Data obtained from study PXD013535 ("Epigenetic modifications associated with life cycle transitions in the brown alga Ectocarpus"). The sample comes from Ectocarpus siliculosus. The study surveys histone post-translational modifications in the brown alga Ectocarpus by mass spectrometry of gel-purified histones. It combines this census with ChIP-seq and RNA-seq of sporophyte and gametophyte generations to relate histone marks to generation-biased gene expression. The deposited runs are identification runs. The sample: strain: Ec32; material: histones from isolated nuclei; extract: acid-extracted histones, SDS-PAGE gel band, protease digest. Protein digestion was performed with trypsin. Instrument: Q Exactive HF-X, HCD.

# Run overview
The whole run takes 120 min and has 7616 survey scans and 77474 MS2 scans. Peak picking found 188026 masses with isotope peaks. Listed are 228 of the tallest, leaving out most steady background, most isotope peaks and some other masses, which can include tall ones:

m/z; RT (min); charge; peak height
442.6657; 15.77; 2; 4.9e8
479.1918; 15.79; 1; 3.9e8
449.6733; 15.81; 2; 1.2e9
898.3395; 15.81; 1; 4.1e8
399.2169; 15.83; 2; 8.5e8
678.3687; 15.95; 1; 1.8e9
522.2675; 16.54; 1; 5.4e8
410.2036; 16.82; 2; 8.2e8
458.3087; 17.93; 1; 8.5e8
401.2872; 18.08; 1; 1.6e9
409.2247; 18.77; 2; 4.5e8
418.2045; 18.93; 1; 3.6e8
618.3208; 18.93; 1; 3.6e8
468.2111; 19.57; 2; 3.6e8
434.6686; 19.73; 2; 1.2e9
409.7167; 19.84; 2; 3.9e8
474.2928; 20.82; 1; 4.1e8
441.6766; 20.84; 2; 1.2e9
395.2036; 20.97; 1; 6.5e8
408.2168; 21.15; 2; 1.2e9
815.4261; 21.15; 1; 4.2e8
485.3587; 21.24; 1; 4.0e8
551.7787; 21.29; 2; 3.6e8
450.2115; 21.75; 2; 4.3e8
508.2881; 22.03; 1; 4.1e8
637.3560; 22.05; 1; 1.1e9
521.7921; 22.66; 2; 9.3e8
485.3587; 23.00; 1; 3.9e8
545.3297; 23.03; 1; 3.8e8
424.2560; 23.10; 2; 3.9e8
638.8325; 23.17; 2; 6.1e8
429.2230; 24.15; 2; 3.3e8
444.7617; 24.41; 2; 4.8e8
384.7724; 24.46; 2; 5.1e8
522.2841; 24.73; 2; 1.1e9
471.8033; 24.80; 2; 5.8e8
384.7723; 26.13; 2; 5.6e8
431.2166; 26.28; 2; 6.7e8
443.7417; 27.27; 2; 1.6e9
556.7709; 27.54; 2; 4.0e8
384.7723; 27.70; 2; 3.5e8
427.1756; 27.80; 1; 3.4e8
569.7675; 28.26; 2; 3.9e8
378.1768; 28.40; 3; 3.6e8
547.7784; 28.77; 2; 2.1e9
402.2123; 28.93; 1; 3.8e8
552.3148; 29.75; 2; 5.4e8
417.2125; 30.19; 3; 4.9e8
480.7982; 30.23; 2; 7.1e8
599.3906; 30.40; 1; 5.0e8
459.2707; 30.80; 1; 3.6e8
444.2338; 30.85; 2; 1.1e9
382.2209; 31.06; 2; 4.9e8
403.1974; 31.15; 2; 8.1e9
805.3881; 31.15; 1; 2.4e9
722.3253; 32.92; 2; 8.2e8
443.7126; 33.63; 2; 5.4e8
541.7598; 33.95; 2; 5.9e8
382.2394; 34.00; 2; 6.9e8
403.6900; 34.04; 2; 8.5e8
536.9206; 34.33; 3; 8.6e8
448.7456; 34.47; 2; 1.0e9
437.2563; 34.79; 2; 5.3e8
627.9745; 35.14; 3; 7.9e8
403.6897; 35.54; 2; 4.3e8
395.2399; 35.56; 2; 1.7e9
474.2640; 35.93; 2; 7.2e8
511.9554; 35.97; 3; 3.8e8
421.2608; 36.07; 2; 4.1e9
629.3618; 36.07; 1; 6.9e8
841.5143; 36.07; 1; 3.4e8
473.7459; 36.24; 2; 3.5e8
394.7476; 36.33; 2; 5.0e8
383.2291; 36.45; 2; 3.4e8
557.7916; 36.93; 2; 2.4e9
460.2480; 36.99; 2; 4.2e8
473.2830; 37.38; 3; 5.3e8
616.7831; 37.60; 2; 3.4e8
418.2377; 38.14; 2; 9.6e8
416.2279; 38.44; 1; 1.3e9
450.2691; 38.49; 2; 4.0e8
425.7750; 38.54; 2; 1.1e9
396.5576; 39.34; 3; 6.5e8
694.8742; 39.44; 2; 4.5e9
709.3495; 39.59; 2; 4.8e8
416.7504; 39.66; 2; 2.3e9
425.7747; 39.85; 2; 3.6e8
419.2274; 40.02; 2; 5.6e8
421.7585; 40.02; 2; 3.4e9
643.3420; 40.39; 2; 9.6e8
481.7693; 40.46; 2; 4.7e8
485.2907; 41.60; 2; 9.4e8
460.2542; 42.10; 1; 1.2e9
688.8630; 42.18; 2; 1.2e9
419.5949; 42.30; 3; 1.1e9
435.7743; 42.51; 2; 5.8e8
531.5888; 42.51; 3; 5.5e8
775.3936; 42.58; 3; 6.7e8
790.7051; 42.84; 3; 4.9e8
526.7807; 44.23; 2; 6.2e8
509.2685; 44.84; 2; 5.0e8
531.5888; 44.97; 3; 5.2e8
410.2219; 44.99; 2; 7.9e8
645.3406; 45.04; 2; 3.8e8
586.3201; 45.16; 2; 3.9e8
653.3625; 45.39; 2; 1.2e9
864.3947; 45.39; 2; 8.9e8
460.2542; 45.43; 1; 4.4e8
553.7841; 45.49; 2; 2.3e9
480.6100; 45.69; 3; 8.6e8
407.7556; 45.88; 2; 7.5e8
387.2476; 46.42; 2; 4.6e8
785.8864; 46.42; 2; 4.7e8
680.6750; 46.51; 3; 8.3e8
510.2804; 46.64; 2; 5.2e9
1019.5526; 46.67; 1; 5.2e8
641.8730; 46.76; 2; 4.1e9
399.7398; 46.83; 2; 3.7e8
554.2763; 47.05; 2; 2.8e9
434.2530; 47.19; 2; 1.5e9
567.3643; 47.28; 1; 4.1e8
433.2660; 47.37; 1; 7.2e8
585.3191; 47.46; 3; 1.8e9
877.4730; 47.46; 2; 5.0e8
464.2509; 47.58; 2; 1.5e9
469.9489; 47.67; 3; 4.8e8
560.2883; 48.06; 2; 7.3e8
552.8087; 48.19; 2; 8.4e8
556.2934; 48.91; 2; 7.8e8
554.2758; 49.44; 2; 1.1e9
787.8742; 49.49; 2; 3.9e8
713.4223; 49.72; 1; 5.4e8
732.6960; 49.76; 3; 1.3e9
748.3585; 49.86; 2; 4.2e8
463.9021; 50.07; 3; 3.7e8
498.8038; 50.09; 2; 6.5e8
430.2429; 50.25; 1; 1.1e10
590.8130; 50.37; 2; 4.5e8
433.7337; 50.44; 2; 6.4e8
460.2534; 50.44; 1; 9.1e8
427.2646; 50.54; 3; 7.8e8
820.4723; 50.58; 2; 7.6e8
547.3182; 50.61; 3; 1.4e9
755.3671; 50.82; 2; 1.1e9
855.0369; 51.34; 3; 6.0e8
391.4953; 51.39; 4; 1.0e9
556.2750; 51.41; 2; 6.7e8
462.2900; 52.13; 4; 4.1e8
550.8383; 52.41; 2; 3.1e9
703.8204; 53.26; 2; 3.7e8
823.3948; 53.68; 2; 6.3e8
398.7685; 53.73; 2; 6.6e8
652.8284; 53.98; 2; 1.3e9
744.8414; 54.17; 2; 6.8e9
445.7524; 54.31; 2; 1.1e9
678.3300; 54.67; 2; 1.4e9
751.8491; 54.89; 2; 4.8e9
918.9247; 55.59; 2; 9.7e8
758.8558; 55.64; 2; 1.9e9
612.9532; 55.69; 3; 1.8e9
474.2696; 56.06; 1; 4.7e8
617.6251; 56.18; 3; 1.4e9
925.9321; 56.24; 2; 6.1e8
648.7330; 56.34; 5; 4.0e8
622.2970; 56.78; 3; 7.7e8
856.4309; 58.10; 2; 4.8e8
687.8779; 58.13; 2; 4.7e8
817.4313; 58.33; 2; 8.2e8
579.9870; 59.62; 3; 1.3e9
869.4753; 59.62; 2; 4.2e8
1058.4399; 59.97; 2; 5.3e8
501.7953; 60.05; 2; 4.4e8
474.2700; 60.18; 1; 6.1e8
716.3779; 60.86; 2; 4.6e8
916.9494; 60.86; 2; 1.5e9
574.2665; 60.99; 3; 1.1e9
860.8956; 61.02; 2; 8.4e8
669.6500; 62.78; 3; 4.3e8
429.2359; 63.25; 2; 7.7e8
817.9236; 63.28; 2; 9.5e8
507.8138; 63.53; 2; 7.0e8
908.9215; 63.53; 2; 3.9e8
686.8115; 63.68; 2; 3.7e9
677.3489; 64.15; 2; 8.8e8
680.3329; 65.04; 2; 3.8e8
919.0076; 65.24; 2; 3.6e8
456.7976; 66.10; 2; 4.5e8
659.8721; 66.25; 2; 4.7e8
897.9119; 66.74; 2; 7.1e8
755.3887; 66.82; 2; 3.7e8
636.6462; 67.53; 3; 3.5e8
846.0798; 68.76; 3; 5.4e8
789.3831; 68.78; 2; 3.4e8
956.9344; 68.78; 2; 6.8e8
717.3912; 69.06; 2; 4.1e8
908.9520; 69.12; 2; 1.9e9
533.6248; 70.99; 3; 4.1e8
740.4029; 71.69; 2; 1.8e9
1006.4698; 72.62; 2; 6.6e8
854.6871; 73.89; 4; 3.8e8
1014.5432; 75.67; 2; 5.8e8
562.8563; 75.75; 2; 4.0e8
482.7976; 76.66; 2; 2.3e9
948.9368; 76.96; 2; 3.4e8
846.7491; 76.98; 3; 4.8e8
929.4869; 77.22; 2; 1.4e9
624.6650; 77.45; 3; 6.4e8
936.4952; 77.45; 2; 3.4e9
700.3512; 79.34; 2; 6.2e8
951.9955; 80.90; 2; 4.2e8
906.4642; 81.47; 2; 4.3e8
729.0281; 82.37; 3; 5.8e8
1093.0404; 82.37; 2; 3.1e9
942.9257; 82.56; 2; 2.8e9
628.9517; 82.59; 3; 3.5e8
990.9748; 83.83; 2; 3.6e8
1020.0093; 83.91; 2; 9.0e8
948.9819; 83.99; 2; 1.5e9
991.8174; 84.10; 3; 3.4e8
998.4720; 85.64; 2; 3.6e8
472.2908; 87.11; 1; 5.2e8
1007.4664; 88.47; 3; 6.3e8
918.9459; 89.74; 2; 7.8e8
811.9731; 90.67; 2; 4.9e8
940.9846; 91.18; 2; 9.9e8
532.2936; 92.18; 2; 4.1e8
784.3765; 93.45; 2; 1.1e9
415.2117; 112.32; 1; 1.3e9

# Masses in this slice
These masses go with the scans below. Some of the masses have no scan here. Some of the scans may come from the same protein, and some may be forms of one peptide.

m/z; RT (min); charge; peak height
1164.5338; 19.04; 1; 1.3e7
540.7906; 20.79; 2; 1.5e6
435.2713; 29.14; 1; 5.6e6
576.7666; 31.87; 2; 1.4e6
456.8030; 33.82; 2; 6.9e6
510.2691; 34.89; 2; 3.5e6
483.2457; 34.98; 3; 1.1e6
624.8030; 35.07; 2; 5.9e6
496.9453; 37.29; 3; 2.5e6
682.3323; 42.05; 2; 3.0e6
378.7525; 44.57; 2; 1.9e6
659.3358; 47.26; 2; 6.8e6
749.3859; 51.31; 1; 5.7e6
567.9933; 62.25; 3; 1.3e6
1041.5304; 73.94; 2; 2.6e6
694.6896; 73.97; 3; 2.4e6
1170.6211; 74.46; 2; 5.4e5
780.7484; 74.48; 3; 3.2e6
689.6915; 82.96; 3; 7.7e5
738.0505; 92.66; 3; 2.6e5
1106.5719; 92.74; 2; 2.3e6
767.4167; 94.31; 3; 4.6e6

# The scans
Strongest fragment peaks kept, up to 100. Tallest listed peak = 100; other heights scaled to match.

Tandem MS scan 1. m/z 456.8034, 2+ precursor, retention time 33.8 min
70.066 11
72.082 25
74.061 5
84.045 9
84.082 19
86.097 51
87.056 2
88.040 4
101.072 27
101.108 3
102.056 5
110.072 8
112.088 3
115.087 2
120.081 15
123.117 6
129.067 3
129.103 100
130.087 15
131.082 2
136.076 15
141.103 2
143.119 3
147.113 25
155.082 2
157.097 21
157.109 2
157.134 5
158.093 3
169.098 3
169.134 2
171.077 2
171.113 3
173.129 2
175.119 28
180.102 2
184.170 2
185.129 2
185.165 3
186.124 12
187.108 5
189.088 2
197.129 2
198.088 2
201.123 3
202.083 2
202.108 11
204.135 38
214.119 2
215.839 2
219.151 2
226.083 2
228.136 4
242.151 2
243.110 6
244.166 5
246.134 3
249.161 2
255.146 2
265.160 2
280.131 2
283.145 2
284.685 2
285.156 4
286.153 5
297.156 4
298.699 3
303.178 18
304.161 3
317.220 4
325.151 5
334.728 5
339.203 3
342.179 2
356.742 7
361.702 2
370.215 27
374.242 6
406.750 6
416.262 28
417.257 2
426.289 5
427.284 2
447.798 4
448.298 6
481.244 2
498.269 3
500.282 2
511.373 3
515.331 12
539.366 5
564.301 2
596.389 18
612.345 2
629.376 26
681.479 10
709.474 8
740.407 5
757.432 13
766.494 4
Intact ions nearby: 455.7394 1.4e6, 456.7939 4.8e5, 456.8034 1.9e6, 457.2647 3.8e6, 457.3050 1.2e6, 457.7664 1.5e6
Suggested sequence: RVAVIGLGK
Reliability: 99%
From: Leucyl aminopeptidase (Esi_0355_0015, D7FZ52)
Identified fragments:
y1 147.113
y2 204.135
y3 317.220
y4 374.242
y5++ 244.166
b5 539.366
b6 596.389
b6++ 298.699
b7 709.474
b8 766.494
y1-H2O 129.103
y1-NH3 130.087
y2-H2O 186.124
y2-NH3 187.108
a5 511.373
a7 681.479
parent-H2O++ 447.798
internal GLG 228.136
immonium V 72.082
immonium K-NH3 84.082
immonium L/I 86.097
immonium K 101.108
immonium R-NH3 112.088

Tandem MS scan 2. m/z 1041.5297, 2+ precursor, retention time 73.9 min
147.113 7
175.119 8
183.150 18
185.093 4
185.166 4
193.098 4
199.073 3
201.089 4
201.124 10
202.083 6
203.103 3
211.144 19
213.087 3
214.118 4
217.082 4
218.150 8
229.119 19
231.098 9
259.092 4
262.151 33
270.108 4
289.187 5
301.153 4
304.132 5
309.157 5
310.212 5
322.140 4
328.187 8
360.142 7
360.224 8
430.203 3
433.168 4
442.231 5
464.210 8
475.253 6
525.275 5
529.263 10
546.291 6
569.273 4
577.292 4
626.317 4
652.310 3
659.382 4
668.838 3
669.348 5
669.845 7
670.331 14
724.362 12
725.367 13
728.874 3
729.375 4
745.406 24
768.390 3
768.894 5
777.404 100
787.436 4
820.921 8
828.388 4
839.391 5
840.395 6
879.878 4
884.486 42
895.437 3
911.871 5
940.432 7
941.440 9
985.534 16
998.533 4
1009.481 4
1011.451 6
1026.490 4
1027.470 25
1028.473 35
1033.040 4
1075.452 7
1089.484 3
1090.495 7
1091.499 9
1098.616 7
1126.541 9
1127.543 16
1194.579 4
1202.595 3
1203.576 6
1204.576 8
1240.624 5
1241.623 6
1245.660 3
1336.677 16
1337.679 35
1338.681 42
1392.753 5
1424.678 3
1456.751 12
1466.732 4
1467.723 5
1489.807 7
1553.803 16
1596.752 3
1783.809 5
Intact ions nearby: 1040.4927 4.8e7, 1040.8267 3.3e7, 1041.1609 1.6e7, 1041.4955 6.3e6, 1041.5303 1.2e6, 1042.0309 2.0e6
Suggested sequence: DLVNSPPNM(ox)LTPGALADAAAK
Reliability: 99%
From: Leucyl aminopeptidase (Esi_0355_0015, D7FZ52)
Identified fragments:
y1 147.113
y2 218.150
y3 289.187
y4 360.224
y5 475.253
y6 546.291
y9 787.436
y10 884.486
y11 985.534
y12 1098.616
y13 1245.660
y15 1456.751
y15++ 728.874
y16 1553.803
y16++ 777.404
y17++ 820.921
b2 229.119
b3 328.187
b4 442.231
b5 529.263
b6 626.317
y15-CH4SO 1392.753
y16-CH4SO 1489.807
y16-CH4SO++ 745.406
y16-NH3++ 768.894
a2 201.124
internal AAA 214.118
internal VNS 301.153
internal PPN 309.157
internal PPNM(ox)L 569.273
y15++ isotope 729.375

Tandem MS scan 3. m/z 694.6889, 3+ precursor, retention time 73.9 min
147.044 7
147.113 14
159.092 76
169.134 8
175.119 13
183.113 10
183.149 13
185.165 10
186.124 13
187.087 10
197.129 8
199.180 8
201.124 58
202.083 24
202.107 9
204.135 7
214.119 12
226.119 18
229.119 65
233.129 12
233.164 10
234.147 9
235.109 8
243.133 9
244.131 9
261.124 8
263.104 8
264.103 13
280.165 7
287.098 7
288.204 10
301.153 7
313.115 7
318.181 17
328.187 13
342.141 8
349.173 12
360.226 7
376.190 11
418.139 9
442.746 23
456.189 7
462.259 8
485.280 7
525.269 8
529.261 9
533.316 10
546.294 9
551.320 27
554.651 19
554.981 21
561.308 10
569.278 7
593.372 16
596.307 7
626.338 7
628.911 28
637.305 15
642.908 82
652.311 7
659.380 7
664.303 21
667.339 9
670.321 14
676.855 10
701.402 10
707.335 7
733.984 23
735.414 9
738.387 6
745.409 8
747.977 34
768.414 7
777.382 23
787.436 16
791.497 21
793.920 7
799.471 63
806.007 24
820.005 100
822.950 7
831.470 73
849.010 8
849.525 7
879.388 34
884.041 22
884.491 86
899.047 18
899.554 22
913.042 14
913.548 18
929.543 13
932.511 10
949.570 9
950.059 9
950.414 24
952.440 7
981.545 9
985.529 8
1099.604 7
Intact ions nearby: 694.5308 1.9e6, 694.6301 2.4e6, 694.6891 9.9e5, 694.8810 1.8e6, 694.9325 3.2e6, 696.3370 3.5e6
Same neutral mass as scan 2, in a different charge state and at about the same time. Recurring here: that scan's b3, b5, y1, y4, y6, y9, y10 and y11.
Suggested sequence: DLVNSPPNM(ox)LTPGALADAAAK
Reliability: 99%
From: Leucyl aminopeptidase (Esi_0355_0015, D7FZ52)
Identified fragments:
y1 147.113
y4 360.226
y6 546.294
y7 659.380
y9 787.436
y10 884.491
y10++ 442.746
y11 985.529
b2 229.119
b3 328.187
b5 529.261
a2 201.124

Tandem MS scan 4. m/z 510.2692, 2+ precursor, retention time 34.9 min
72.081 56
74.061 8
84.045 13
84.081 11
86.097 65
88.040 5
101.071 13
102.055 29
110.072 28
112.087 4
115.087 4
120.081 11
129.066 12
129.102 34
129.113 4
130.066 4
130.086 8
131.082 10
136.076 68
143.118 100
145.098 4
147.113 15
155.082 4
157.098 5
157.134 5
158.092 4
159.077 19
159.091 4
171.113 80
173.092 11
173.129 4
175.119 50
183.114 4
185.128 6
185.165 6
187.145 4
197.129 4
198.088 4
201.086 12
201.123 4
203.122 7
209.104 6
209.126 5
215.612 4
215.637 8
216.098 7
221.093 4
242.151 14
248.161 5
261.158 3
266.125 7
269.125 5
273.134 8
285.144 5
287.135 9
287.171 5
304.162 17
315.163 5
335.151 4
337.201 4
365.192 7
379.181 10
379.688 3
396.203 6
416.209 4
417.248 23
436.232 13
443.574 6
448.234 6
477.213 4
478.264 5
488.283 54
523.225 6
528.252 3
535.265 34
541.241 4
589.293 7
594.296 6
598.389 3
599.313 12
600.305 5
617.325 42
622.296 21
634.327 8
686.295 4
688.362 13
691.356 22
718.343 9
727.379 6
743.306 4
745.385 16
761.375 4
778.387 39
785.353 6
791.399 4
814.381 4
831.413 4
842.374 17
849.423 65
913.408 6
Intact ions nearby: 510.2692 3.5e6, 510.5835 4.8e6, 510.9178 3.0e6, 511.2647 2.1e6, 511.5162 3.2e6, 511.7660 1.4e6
Suggested sequence: AVASGVSLC(cam)R
Reliability: 99%
From: Leucyl aminopeptidase (Esi_0355_0015, D7FZ52)
Identified fragments:
y1 175.119
y2 335.151
y3 448.234
y4 535.265
y5 634.327
y6 691.356
y7 778.387
y8 849.423
b2 171.113
b3 242.151
y1-NH3 158.092
y8-H2O 831.413
y8-H2O++ 416.209
a2 143.118
internal AS-CO 131.082
internal AS 159.077
internal SL-CO 173.129
internal SL-H2O 183.114
internal ASG-H2O 198.088
internal SL 201.123
internal ASG 216.098
internal VASG 315.163
immonium V 72.081
immonium L/I 86.097
immonium R-NH3 112.087
immonium R 129.113
Likely interfering peptide: VGGHAAEYGAEALER, 3+, precursor 510.58. Ions: b2 157.098, y2 304.162, y3 417.248, y4 488.283, y5 617.325, b7 622.296, y6 688.362, y7 745.385, b8 785.353, b9 842.374

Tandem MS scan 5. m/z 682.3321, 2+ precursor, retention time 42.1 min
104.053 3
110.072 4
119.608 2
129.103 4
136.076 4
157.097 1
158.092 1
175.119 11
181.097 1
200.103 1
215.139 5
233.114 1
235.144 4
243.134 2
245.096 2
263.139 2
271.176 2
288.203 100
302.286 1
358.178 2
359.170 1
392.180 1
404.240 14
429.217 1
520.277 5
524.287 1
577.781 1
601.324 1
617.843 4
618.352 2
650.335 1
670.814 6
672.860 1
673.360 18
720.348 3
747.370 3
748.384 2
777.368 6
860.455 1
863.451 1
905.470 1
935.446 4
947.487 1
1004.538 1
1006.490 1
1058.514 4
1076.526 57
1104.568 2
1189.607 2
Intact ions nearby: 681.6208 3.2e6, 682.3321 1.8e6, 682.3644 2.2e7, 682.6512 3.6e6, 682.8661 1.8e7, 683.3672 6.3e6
Suggested sequence: M(ox)PLAPEYGDQVK
Reliability: 25%
From: Leucyl aminopeptidase (Esi_0355_0015, D7FZ52), if the peptide is right
Identified fragments:
y8 935.446
y9 1006.490
b2 245.096
b3 358.178
b4 429.217
y1-H2O 129.103
b2-CH4SO 181.097
parent-CH4SO++ 650.335
immonium M 104.053
immonium Y 136.076

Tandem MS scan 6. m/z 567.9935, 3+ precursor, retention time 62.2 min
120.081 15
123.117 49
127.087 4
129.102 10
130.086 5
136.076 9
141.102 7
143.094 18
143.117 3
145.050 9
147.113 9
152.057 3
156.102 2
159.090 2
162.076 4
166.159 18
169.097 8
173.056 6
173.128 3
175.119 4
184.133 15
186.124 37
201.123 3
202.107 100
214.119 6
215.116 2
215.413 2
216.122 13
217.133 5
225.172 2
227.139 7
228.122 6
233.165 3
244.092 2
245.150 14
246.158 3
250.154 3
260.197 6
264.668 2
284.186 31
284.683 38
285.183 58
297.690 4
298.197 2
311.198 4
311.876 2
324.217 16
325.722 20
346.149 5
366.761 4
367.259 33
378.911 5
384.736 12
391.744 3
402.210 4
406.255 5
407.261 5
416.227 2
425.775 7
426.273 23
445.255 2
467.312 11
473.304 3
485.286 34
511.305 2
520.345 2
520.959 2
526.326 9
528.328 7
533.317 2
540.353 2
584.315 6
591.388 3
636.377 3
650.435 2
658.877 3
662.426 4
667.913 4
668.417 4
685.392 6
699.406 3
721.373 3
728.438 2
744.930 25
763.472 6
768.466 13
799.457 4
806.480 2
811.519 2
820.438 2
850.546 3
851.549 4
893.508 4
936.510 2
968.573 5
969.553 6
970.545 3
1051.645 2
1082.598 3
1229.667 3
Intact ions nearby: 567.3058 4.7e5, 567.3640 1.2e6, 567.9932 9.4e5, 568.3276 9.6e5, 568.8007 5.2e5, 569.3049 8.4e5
Suggested sequence: NVGARPGSSITAALFLK
Reliability: 90%
From: Leucyl aminopeptidase (Esi_0355_0015, D7FZ52)
Identified fragments:
y1 147.113
y2 260.197
y3 407.261
y4 520.345
y5 591.388
y6 662.426
y7 763.472
y15++ 744.930
b2 214.119
y1-H2O 129.102
y1-NH3 130.086
b8-H2O 721.373
a2 186.124
immonium F 120.081

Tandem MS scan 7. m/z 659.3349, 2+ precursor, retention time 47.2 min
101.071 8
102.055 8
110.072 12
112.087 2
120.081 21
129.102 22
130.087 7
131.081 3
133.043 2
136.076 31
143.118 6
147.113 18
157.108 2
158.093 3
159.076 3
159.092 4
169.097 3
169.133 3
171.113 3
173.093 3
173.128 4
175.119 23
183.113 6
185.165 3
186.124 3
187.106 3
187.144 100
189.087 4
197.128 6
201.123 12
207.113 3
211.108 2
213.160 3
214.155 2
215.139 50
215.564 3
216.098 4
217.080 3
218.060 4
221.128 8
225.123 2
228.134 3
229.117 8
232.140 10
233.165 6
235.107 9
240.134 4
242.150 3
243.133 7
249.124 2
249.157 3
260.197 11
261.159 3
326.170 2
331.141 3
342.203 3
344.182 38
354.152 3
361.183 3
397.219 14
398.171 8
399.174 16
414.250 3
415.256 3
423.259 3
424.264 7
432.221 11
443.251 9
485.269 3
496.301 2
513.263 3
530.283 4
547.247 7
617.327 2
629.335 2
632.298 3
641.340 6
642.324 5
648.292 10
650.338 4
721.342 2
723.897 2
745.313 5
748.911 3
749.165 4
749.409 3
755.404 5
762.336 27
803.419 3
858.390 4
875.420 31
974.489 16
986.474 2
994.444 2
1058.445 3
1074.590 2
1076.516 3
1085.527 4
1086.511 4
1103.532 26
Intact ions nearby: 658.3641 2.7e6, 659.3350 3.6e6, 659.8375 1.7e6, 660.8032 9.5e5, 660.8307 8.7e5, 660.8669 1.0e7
Suggested sequence: TIEVLNTDAEGR
Reliability: 99%
From: Leucyl aminopeptidase (Esi_0355_0015, D7FZ52)
Identified fragments:
y1 175.119
y2 232.140
y3 361.183
y4 432.221
y5 547.247
y6 648.292
y7 762.336
y8 875.420
y9 974.489
y10 1103.532
b2 215.139
b3 344.182
b4 443.251
y1-H2O 157.108
y1-NH3 158.093
y7-NH3 745.313
y8-NH3 858.390
y10-H2O 1085.527
b2-H2O 197.128
b3-H2O 326.170
a2 187.144
a4 415.256
internal VL-CO 185.165
internal EV-CO 201.123
internal EV-H2O 211.108
internal VL 213.160
internal NT 216.098
internal IE-H2O 225.123
internal LN 228.134
internal EV 229.117
internal IE 243.133
internal IEV 342.203
immonium E 102.055
immonium R-NH3 112.087

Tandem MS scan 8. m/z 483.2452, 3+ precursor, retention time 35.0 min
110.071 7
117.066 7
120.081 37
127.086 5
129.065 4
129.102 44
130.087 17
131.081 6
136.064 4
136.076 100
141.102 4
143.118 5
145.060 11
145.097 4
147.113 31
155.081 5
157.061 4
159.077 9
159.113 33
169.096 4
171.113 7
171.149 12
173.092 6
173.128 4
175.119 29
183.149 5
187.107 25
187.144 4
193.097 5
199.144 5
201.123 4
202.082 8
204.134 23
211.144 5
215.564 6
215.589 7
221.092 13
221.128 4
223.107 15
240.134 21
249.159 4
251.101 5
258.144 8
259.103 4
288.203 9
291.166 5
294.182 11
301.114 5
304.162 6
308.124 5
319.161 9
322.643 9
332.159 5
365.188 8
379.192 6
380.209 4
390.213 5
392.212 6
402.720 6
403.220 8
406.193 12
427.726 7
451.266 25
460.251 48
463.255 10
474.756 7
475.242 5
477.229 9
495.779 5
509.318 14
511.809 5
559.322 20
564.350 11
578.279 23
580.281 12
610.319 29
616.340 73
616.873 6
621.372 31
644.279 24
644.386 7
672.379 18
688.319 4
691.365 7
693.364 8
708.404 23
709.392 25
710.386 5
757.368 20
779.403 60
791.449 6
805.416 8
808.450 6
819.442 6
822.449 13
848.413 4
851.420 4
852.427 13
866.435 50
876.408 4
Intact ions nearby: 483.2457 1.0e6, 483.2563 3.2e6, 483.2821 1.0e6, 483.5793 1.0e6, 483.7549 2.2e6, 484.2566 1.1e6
Suggested sequence: AMRP(ox)GDILTASN(deam)GK
Reliability: 55%
Runners-up: AM(ox)RPGDILTASN(deam)GK (confidence 40%)
The site of the modification is ambiguous.
From: Leucyl aminopeptidase (Esi_0355_0015, D7FZ52)
Identified fragments, assuming the first:
y1 147.113
y2 204.134
y3 319.161
y4 406.193
y5 477.229
y6 578.279
y7 691.365
y8++ 402.720
b6 644.279
b6++ 322.643
b7 757.368
b7++ 379.192
y1-H2O 129.102
y1-NH3 130.087
y2-NH3 187.107
b8-H2O 852.427

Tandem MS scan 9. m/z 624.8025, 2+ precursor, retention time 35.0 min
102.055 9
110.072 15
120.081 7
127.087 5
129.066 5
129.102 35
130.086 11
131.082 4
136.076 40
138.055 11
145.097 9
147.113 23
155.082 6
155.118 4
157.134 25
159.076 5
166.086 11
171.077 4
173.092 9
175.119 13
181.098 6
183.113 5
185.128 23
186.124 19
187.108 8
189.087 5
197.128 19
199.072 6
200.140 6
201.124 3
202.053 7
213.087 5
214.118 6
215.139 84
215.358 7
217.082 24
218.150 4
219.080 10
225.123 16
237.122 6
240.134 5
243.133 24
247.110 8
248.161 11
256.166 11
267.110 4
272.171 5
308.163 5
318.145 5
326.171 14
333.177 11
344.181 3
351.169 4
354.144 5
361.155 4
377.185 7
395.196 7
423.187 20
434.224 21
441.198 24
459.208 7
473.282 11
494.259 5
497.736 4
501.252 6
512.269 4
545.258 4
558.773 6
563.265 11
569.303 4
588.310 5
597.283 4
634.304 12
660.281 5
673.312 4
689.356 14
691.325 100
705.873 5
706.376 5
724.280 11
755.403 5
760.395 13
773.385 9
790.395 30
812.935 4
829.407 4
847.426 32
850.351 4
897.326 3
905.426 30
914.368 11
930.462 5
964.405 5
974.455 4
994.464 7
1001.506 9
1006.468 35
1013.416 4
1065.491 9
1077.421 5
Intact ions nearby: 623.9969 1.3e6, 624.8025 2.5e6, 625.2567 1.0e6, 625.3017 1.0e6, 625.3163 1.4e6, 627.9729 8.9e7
Suggested sequence: ELTDVGAETGEK
Reliability: 99%
From: Leucyl aminopeptidase (Esi_0355_0015, D7FZ52)
Identified fragments:
y1 147.113
y3 333.177
y4 434.224
y5 563.265
y6 634.304
y7 691.325
y8 790.395
y9 905.426
y10 1006.468
b2 243.133
b3 344.181
b4 459.208
y1-H2O 129.102
y1-NH3 130.086
y5-H2O 545.258
y7-H2O 673.312
b2-H2O 225.123
b3-H2O 326.171
b4-H2O 441.198
b6-H2O 597.283
a1 102.055
a2 215.139
internal GA 129.066
internal TG-CO 131.082
internal TG 159.076
internal TD-CO 189.087
internal TD-H2O 199.072
internal TD 217.082
Likely interfering peptide: AIAM(ox)SATDGLQR, 2+, precursor 625.31. Ions: y1 175.119, b2 185.128, b3 256.166, y4 473.282, y5 588.310, y6 689.356, y7 760.395, y8 847.426, y9 994.464

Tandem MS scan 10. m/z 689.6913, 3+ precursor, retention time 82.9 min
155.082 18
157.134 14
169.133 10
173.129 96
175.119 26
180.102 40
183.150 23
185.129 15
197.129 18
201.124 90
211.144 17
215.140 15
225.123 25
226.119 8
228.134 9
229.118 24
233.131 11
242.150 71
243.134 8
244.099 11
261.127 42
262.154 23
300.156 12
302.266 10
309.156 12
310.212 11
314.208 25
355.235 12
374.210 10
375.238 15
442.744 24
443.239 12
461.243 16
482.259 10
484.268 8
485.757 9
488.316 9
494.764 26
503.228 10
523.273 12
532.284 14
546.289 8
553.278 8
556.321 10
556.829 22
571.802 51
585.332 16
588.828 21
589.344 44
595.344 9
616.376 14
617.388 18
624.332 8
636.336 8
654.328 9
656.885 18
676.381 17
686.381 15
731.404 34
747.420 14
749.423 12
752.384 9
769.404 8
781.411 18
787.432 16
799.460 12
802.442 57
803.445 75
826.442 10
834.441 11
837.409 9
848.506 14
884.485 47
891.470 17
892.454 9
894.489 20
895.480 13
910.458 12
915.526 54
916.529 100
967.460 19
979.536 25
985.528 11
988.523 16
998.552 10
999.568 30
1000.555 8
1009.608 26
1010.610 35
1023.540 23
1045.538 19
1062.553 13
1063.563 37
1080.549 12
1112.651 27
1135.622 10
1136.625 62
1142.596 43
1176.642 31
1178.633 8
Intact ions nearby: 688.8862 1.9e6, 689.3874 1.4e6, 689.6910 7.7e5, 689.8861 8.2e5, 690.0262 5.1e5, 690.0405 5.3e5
Suggested sequence: DLVNSPPNMLTPGALADAAAK selected as M+1
Reliability: 70%
From: Leucyl aminopeptidase (Esi_0355_0015, D7FZ52), if the peptide is right
Identified fragments:
y6 546.289
y9 787.432
y10 884.485
y10++ 442.744
y11 985.528
y16++ 769.404
b2 229.118
b8 837.409
y11-H2O++ 484.268
a2 201.124

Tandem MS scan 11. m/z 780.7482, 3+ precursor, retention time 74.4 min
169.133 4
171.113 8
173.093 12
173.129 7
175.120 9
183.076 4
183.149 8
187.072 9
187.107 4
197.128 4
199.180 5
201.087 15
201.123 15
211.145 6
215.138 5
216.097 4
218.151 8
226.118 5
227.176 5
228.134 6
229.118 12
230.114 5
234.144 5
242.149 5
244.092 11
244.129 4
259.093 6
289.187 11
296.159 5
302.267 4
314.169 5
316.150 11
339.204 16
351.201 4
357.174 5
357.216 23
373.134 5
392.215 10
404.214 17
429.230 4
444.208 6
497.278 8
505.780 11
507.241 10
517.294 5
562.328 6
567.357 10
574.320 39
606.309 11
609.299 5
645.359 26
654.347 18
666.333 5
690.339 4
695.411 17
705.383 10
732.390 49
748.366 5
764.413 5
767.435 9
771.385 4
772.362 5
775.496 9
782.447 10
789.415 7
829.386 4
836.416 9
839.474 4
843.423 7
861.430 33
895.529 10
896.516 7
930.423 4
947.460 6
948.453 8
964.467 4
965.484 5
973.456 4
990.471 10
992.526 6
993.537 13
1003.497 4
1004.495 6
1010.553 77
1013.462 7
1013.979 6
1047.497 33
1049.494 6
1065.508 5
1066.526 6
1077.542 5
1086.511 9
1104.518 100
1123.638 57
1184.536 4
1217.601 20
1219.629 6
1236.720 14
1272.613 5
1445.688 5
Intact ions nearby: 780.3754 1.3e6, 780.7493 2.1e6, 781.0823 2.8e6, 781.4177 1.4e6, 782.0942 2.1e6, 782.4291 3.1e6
Suggested sequence: KDLPLQSIDIIGGEESAGLDAAK
Reliability: 99%
From: Leucyl aminopeptidase (Esi_0355_0015, D7FZ52)
Identified fragments:
y2 218.151
y3 289.187
y4 404.214
y5 517.294
y6 574.320
y7 645.359
y8 732.390
y9 861.430
y10 990.471
y11 1047.497
y12 1104.518
y13 1217.601
y13++ 609.299
y20++ 992.526
b2 244.129
b3 357.216
b5 567.357
b6 695.411
b7 782.447
b8 895.529
b9 1010.553
b9++ 505.780
b10 1123.638
b10++ 562.328
b11 1236.720
y2-NH3 201.123
y9-H2O 843.423
y10-NH3 973.456
y12-H2O 1086.511
y16-NH3++ 771.385
b2-H2O 226.118
b3-H2O 339.204
b9-NH3 993.537
internal IG 171.113
internal LP-CO 183.149
internal GE 187.072
internal II-CO 199.180
internal LP 211.145
internal QS 216.097
internal II 227.176
internal IGG 228.134
internal DL 229.118
internal LQ 242.149
internal GGE 244.092
internal EE 259.093
internal SID 316.150
internal GGEE 373.134
internal QSID 444.208
internal PLQSID 654.347
Likely interfering peptide: EALMTTVHAM(ox)TATQMVVDGTSK, 3+, precursor 780.04. Ions: b2 201.087, y2 234.144, b3 314.169, y4 392.215, y5 507.241, y6 606.309, y7 705.383, y8 836.416

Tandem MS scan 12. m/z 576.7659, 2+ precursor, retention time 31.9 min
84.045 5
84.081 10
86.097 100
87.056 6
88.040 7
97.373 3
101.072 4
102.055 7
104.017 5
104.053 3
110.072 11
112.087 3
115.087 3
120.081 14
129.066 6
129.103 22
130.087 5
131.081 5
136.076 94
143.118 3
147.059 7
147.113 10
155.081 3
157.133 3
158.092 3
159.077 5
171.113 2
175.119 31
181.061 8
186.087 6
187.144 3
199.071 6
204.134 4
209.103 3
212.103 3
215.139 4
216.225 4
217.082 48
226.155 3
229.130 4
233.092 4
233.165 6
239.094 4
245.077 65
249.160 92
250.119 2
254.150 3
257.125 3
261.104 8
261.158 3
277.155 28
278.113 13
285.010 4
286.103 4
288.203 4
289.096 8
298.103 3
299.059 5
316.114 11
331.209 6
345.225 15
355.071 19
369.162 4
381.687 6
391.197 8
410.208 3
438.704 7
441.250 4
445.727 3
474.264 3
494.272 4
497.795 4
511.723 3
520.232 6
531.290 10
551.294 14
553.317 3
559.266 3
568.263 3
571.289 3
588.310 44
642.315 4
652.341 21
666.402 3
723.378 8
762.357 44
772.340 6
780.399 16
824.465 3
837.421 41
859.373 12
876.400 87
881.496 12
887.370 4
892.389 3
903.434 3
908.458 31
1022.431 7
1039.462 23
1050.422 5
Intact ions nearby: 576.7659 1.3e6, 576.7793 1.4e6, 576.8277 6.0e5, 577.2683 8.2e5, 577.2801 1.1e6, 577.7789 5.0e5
Suggested sequence: DEAGGATGYGVR
Reliability: 99%
From: Leucyl aminopeptidase (Esi_0355_0015, D7FZ52)
Identified fragments:
y1 175.119
y3 331.209
y4 494.272
y5 551.294
y6 652.341
y7 723.378
y8 780.399
y9 837.421
y10 908.458
b2 245.077
b3 316.114
y1-NH3 158.092
y9-H2O++ 410.208
y10-H2O++ 445.727
b3-H2O 298.103
a1 88.040
a2 217.082
internal AGG 186.087
internal AGGA 257.125
internal GYG 278.113
immonium E-H2O 84.045
immonium E 102.055
immonium R-NH3 112.087
immonium Y 136.076

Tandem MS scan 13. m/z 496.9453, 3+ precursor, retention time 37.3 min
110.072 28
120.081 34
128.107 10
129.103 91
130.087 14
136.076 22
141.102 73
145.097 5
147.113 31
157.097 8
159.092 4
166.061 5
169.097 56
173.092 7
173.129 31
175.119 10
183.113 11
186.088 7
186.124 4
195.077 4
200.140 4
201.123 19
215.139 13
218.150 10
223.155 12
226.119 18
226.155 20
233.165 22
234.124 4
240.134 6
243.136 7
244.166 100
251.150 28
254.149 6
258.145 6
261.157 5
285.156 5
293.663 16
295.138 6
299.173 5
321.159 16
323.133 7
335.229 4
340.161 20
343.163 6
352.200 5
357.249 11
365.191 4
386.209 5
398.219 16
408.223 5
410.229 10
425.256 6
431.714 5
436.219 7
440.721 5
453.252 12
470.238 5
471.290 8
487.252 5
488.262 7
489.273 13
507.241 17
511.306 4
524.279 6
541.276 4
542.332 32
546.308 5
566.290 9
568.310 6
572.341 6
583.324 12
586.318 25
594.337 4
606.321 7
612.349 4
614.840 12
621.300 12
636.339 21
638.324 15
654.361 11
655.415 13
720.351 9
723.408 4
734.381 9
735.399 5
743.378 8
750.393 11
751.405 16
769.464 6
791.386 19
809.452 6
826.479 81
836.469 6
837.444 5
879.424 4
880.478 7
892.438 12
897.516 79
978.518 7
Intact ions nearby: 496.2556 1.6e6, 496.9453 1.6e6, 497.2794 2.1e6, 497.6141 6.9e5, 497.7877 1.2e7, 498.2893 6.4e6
Suggested sequence: FIHLTYKPSGTPK
Reliability: 99%
From: Leucyl aminopeptidase (Esi_0355_0015, D7FZ52)
Identified fragments:
y1 147.113
y2 244.166
y5 489.273
y6 586.318
y6++ 293.663
y9 978.518
y10++ 546.308
y11++ 614.840
y11+++ 410.229
b2 261.157
b3 398.219
b4 511.306
b5 612.349
y1-H2O 129.103
y1-NH3 130.087
y2-H2O 226.155
y6-H2O 568.310
y11-NH3++ 606.321
b5-H2O 594.337
a2 233.165
internal PSGT 343.163
internal HLT 352.200
immonium H 110.072
immonium F 120.081
immonium Y 136.076

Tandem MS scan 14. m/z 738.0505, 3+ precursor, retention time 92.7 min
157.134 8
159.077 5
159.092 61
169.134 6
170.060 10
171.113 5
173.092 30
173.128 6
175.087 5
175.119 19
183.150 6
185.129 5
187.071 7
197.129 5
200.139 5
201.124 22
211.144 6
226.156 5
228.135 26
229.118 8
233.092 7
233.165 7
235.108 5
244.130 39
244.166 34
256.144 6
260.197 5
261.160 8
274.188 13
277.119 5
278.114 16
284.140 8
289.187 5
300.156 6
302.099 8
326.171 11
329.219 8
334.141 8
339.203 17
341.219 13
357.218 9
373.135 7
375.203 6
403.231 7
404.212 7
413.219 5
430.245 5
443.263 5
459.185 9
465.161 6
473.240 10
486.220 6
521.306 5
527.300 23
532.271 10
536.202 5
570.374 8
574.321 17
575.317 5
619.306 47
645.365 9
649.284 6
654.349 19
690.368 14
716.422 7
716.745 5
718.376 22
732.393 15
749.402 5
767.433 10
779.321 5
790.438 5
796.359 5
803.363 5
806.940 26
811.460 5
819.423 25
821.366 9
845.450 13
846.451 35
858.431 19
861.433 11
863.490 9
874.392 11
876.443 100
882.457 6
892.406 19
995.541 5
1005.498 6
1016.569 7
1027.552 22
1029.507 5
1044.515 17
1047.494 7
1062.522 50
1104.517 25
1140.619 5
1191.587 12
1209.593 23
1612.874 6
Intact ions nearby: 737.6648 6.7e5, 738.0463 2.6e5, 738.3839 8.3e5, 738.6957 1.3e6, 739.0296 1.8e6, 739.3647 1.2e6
Relative to scan 11, the neutral mass is about 128.09 Da lighter. The peaks in common include scan 11's y3, y4, y6, y7, y8, y9, y11 and y12. Shifted by that mass: scan 11's b3 to 229.118 (b2 here), b7 to 654.349 (b6 here), b8 to 767.433 (b7 here), b9 to 882.457 (b8 here), b10 to 995.541 (b9 here).
Suggested sequence: DLPLQSIDIIGGEESAGLDAAK
Reliability: 90%
From: Leucyl aminopeptidase (Esi_0355_0015, D7FZ52)
Identified fragments:
y3 289.187
y4 404.212
y6 574.321
y7 645.365
y8 732.393
y9 861.433
y11 1047.494
y12 1104.517
b2 229.118
b3 326.171
b6 654.349
b7 767.433
b8 882.457
b9 995.541
y2-H2O 200.139
a2 201.124
Likely interfering peptide: TAAIYADDALFWGTVSEEVR, 3+, precursor 738.70. Ions: b2 173.092, y1 175.119, b3 244.130, y2 274.188, y3 403.231, y4 532.271, y5 619.306, y6 718.376, y7 819.423, b8 821.366, y8 876.443, b9 892.406, y9 1062.522, y10 1209.593

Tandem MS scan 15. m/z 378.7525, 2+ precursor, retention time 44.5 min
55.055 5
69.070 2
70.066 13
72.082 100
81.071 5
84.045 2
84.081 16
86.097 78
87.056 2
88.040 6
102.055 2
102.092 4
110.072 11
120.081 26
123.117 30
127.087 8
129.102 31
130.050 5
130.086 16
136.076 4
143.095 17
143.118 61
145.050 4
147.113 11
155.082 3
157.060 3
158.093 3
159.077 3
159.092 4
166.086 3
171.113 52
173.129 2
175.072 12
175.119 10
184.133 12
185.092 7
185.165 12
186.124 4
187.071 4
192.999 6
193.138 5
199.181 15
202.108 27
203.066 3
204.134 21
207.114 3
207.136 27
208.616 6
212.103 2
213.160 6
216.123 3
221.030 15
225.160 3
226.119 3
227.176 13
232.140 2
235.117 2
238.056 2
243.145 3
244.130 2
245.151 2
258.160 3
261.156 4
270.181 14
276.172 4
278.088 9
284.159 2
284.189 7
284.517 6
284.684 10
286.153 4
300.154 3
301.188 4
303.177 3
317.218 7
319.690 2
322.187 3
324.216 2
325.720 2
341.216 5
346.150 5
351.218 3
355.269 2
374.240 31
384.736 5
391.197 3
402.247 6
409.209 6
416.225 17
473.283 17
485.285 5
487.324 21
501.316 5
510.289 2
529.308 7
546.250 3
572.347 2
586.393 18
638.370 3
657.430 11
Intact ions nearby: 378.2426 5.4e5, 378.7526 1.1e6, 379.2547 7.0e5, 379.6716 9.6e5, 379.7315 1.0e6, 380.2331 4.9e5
Against scan 1, the neutral mass is about 156.10 Da lighter. Recurring here: that scan's y1, y2, y3 and y4.
Suggested sequence: VAVIGLGK
Reliability: 99%
From: Leucyl aminopeptidase (Esi_0355_0015, D7FZ52)
Identified fragments:
y1 147.113
y2 204.134
y3 317.218
y4 374.240
y5 487.324
y6 586.393
y7 657.430
b2 171.113
b3 270.181
y1-H2O 129.102
y1-NH3 130.086
y2-H2O 186.124
a2 143.118
internal VI-CO 185.165
internal VI 213.160
internal AVIG 341.216
immonium V 72.082
immonium K-NH3 84.081
immonium L/I 86.097

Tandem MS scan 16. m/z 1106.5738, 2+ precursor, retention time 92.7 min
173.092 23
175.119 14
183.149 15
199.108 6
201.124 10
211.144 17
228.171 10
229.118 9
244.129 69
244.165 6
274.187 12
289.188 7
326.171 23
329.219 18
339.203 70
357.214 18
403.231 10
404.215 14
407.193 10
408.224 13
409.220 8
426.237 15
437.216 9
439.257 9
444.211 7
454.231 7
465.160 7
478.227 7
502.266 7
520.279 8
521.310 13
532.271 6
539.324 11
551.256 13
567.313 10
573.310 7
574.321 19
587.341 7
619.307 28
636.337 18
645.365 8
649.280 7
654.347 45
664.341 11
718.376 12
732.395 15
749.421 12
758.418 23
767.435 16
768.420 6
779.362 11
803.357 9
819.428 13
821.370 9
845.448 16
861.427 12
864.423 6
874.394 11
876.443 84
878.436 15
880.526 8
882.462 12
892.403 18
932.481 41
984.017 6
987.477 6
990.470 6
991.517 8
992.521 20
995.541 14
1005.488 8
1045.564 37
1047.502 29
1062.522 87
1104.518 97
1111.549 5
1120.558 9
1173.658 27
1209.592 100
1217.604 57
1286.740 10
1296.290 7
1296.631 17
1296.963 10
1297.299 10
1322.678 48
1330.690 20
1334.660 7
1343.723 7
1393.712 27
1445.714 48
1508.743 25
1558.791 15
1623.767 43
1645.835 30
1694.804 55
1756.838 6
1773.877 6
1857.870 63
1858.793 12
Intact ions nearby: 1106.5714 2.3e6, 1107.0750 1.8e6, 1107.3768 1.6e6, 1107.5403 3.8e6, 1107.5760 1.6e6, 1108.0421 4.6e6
Same neutral mass as scan 14, in a different charge state and at about the same time. Recurring here: scan 14's y3, y4, y6, y7, y8, y9, y11 and y12.
Suggested sequence: DLPLQSIDIIGGEESAGLDAAK
Reliability: 99%
From: Leucyl aminopeptidase (Esi_0355_0015, D7FZ52)
Identified fragments:
y3 289.188
y4 404.215
y6 574.321
y7 645.365
y8 732.395
y9 861.427
y10 990.470
y11 1047.502
y12 1104.518
y13 1217.604
y14 1330.690
y15 1445.714
y16 1558.791
y17 1645.835
y18 1773.877
y20++ 992.521
b2 229.118
b3 326.171
b4 439.257
b5 567.313
b6 654.347
b7 767.435
b8 882.462
b9 995.541
y18-NH3 1756.838
y18-H2O++ 878.436
y20-NH3++ 984.017
b6-H2O 636.337
b7-H2O 749.421
a2 201.124
a5 539.324
internal PLQ 339.203
internal PLQS 426.237
internal QSID 444.211
Likely interfering peptide: TAAIYADDALFWGTVSEEVR, 2+, precursor 1107.54. Ions: b2 173.092, y1 175.119, b3 244.129, y2 274.187, b4 357.214, y3 403.231, b5 520.279, y4 532.271, y5 619.307, y6 718.376, y7 819.428, b8 821.370, y8 876.443, b9 892.403, b10 1005.488, y9 1062.522, y10 1209.592, y11 1322.678, y12 1393.712, y13 1508.743, y14 1623.767, y15 1694.804, y16 1857.870

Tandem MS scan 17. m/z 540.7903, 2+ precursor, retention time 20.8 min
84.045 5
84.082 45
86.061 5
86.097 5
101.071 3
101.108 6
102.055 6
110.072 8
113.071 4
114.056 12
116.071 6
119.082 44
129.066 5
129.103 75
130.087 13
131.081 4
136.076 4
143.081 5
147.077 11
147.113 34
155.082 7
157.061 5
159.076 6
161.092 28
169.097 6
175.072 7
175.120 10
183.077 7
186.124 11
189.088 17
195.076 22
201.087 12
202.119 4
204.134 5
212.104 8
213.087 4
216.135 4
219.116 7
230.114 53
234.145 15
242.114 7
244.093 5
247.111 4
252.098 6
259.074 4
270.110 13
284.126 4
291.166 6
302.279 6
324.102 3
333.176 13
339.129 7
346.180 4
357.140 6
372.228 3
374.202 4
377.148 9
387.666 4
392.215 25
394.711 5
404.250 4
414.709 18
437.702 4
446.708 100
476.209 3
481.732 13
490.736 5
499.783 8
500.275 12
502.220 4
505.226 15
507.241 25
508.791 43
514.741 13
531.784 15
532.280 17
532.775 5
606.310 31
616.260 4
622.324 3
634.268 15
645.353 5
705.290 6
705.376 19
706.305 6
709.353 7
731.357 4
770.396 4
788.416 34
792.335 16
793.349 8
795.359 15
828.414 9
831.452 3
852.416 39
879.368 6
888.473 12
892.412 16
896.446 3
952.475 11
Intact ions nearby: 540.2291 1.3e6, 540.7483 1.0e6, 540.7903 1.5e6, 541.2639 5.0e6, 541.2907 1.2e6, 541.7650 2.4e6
Suggested sequence: KGSVSAM(ox)LGSK
Reliability: 90%
From: Leucyl aminopeptidase (Esi_0355_0015, D7FZ52)
Identified fragments:
y1 147.113
y2 234.145
y3 291.166
y4 404.250
y6 622.324
y7 709.353
y10 952.475
b2 186.124
b4 372.228
y1-H2O 129.103
y1-NH3 130.087
y2-H2O 216.135
y7-H2O++ 346.180
b2-NH3 169.097
a1 101.108
parent-CH4SO++ 508.791
parent-H2O++ 531.784
parent-NH3++ 532.280
immonium K-NH3 84.082
immonium L/I 86.097

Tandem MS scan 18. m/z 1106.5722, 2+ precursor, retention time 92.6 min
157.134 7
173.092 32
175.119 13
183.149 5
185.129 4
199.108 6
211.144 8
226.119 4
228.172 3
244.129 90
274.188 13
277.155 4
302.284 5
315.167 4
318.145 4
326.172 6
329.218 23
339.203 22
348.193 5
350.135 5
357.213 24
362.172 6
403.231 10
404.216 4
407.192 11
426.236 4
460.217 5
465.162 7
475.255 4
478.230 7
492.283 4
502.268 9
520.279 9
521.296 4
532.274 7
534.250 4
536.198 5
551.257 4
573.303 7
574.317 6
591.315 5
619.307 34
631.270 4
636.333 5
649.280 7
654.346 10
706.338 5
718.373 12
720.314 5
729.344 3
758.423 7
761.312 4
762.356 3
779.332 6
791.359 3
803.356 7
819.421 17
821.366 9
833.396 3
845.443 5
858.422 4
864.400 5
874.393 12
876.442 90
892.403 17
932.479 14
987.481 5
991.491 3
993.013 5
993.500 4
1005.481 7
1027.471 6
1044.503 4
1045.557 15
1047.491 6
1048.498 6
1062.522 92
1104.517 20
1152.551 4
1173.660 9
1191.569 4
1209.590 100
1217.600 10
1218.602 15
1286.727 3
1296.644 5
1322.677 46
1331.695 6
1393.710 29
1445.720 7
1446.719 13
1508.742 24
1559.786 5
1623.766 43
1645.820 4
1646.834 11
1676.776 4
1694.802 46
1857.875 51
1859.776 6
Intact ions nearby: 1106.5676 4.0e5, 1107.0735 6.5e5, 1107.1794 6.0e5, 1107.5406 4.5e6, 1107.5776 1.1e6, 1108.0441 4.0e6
Same neutral mass as scan 14, in a different charge state and at about the same time. The peaks in common include that scan's b3, b6, y4, y6, y11 and y12.
Suggested sequence: DLPLQSIDIIGGEESAGLDAAK
Reliability: 90%
From: Leucyl aminopeptidase (Esi_0355_0015, D7FZ52)
Identified fragments:
y4 404.216
y6 574.317
y11 1047.491
y12 1104.517
y13 1217.600
y15 1445.720
y17 1645.820
b3 326.172
b6 654.346
b6-H2O 636.333
y11 isotope 1048.498
y13 isotope 1218.602
Likely interfering peptide: TAAIYADDALFWGTVSEEVR, 2+, precursor 1107.54. Ions: b2 173.092, y1 175.119, b3 244.129, y2 274.188, b4 357.213, y3 403.231, b5 520.279, y4 532.274, b6 591.315, y5 619.307, b7 706.338, y6 718.373, y7 819.421, b8 821.366, y8 876.442, b9 892.403, y9 1062.522, b11 1152.551, y10 1209.590, y11 1322.677, y12 1393.710, y13 1508.742, y14 1623.766, y15 1694.802, y16 1857.875

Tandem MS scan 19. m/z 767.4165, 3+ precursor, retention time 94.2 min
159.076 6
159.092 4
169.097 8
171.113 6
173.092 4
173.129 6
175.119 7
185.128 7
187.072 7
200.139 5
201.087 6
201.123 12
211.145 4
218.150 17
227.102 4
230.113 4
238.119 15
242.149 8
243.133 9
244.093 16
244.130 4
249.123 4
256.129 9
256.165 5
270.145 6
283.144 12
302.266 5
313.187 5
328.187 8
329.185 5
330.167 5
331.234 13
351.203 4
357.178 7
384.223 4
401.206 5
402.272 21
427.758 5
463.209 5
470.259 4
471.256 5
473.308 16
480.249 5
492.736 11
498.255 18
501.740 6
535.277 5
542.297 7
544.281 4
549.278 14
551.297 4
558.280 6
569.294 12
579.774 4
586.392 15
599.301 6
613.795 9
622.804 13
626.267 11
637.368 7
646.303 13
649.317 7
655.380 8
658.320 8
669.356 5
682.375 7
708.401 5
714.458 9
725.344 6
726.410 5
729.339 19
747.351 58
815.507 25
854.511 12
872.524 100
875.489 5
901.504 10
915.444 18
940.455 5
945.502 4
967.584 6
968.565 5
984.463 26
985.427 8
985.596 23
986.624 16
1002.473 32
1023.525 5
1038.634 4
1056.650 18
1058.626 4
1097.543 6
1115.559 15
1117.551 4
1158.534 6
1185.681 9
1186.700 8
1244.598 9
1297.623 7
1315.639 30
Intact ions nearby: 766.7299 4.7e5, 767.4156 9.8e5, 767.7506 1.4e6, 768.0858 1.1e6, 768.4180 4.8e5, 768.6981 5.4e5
Suggested sequence: KDDSSLTPASLEAIGTQLAALAK
Reliability: 99%
From: Leucyl aminopeptidase (Esi_0355_0015, D7FZ52)
Identified fragments:
y2 218.150
y3 331.234
y4 402.272
y5 473.308
y6 586.392
y7 714.458
y8 815.507
y9 872.524
y10 985.596
y11 1056.650
y12 1185.681
b2 244.130
b6 646.303
b7 747.351
b9 915.444
b10 1002.473
b10++ 501.740
b11 1115.559
b11++ 558.280
b12 1244.598
b12++ 622.804
b13 1315.639
b13++ 658.320
y2-H2O 200.139
y2-NH3 201.123
y9-H2O 854.511
y9-H2O++ 427.758
y10-H2O 967.584
y11-H2O 1038.634
b2-NH3 227.102
b7-H2O 729.339
b10-H2O 984.463
b10-H2O++ 492.736
b11-H2O 1097.543
b11-H2O++ 549.278
b12-H2O++ 613.795
b13-H2O 1297.623
b13-H2O++ 649.317
internal AS 159.076
internal PA 169.097
internal IG 171.113
internal EA-CO 173.092
internal AI 185.128
internal EA 201.087
internal TQ 230.113
internal PAS-H2O 238.119
internal QL 242.149
internal LE 243.133
internal PAS 256.129
internal LAA 256.165
internal TPA 270.145
internal QLA 313.187
internal SLE 330.167
internal TPAS 357.178
internal QLAA 384.223
internal ASLE 401.206
internal PASLE 498.255
internal PASLEA 569.294

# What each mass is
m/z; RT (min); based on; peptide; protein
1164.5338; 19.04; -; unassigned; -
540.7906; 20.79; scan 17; KGSVSAM(ox)LGSK; Leucyl aminopeptidase (D7FZ52)
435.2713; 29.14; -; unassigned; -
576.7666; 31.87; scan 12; DEAGGATGYGVR; Leucyl aminopeptidase (D7FZ52)
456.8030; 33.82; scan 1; RVAVIGLGK; Leucyl aminopeptidase (D7FZ52)
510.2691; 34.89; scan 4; AVASGVSLC(cam)R; Leucyl aminopeptidase (D7FZ52)
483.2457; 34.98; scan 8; AMRP(ox)GDILTASN(deam)GK (site uncertain); Leucyl aminopeptidase (D7FZ52)
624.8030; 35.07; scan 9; ELTDVGAETGEK; Leucyl aminopeptidase (D7FZ52)
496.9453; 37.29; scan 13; FIHLTYKPSGTPK; Leucyl aminopeptidase (D7FZ52)
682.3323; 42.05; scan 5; M(ox)PLAPEYGDQVK (only a guess); Leucyl aminopeptidase (D7FZ52), if the peptide is right
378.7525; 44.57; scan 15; VAVIGLGK; Leucyl aminopeptidase (D7FZ52)
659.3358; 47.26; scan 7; TIEVLNTDAEGR; Leucyl aminopeptidase (D7FZ52)
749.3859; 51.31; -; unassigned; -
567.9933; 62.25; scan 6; NVGARPGSSITAALFLK; Leucyl aminopeptidase (D7FZ52)
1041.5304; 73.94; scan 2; DLVNSPPNM(ox)LTPGALADAAAK; Leucyl aminopeptidase (D7FZ52)
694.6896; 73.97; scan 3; DLVNSPPNM(ox)LTPGALADAAAK; Leucyl aminopeptidase (D7FZ52)
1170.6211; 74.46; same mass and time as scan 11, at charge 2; KDLPLQSIDIIGGEESAGLDAAK; Leucyl aminopeptidase (D7FZ52)
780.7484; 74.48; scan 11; KDLPLQSIDIIGGEESAGLDAAK; Leucyl aminopeptidase (D7FZ52)
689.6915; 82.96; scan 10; DLVNSPPNMLTPGALADAAAK selected as M+1 (uncertain); Leucyl aminopeptidase (D7FZ52), if the peptide is right
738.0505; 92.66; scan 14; DLPLQSIDIIGGEESAGLDAAK; Leucyl aminopeptidase (D7FZ52)
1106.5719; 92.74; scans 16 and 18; DLPLQSIDIIGGEESAGLDAAK; Leucyl aminopeptidase (D7FZ52)
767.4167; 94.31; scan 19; KDDSSLTPASLEAIGTQLAALAK; Leucyl aminopeptidase (D7FZ52)

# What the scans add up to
- Scans 1, 2, 3, 4, 6, 7, 8, 9, 11, 12, 13, 14, 15, 16, 17, 18 and 19: 14 peptides of Leucyl aminopeptidase (Esi_0355_0015, D7FZ52). These scans cover residues 91-101, 106-137, 182-235, 273-285, 357-382, 431-442, 465-481 and 501-512 of its 523 residues. Scans 5 and 10 may belong here too.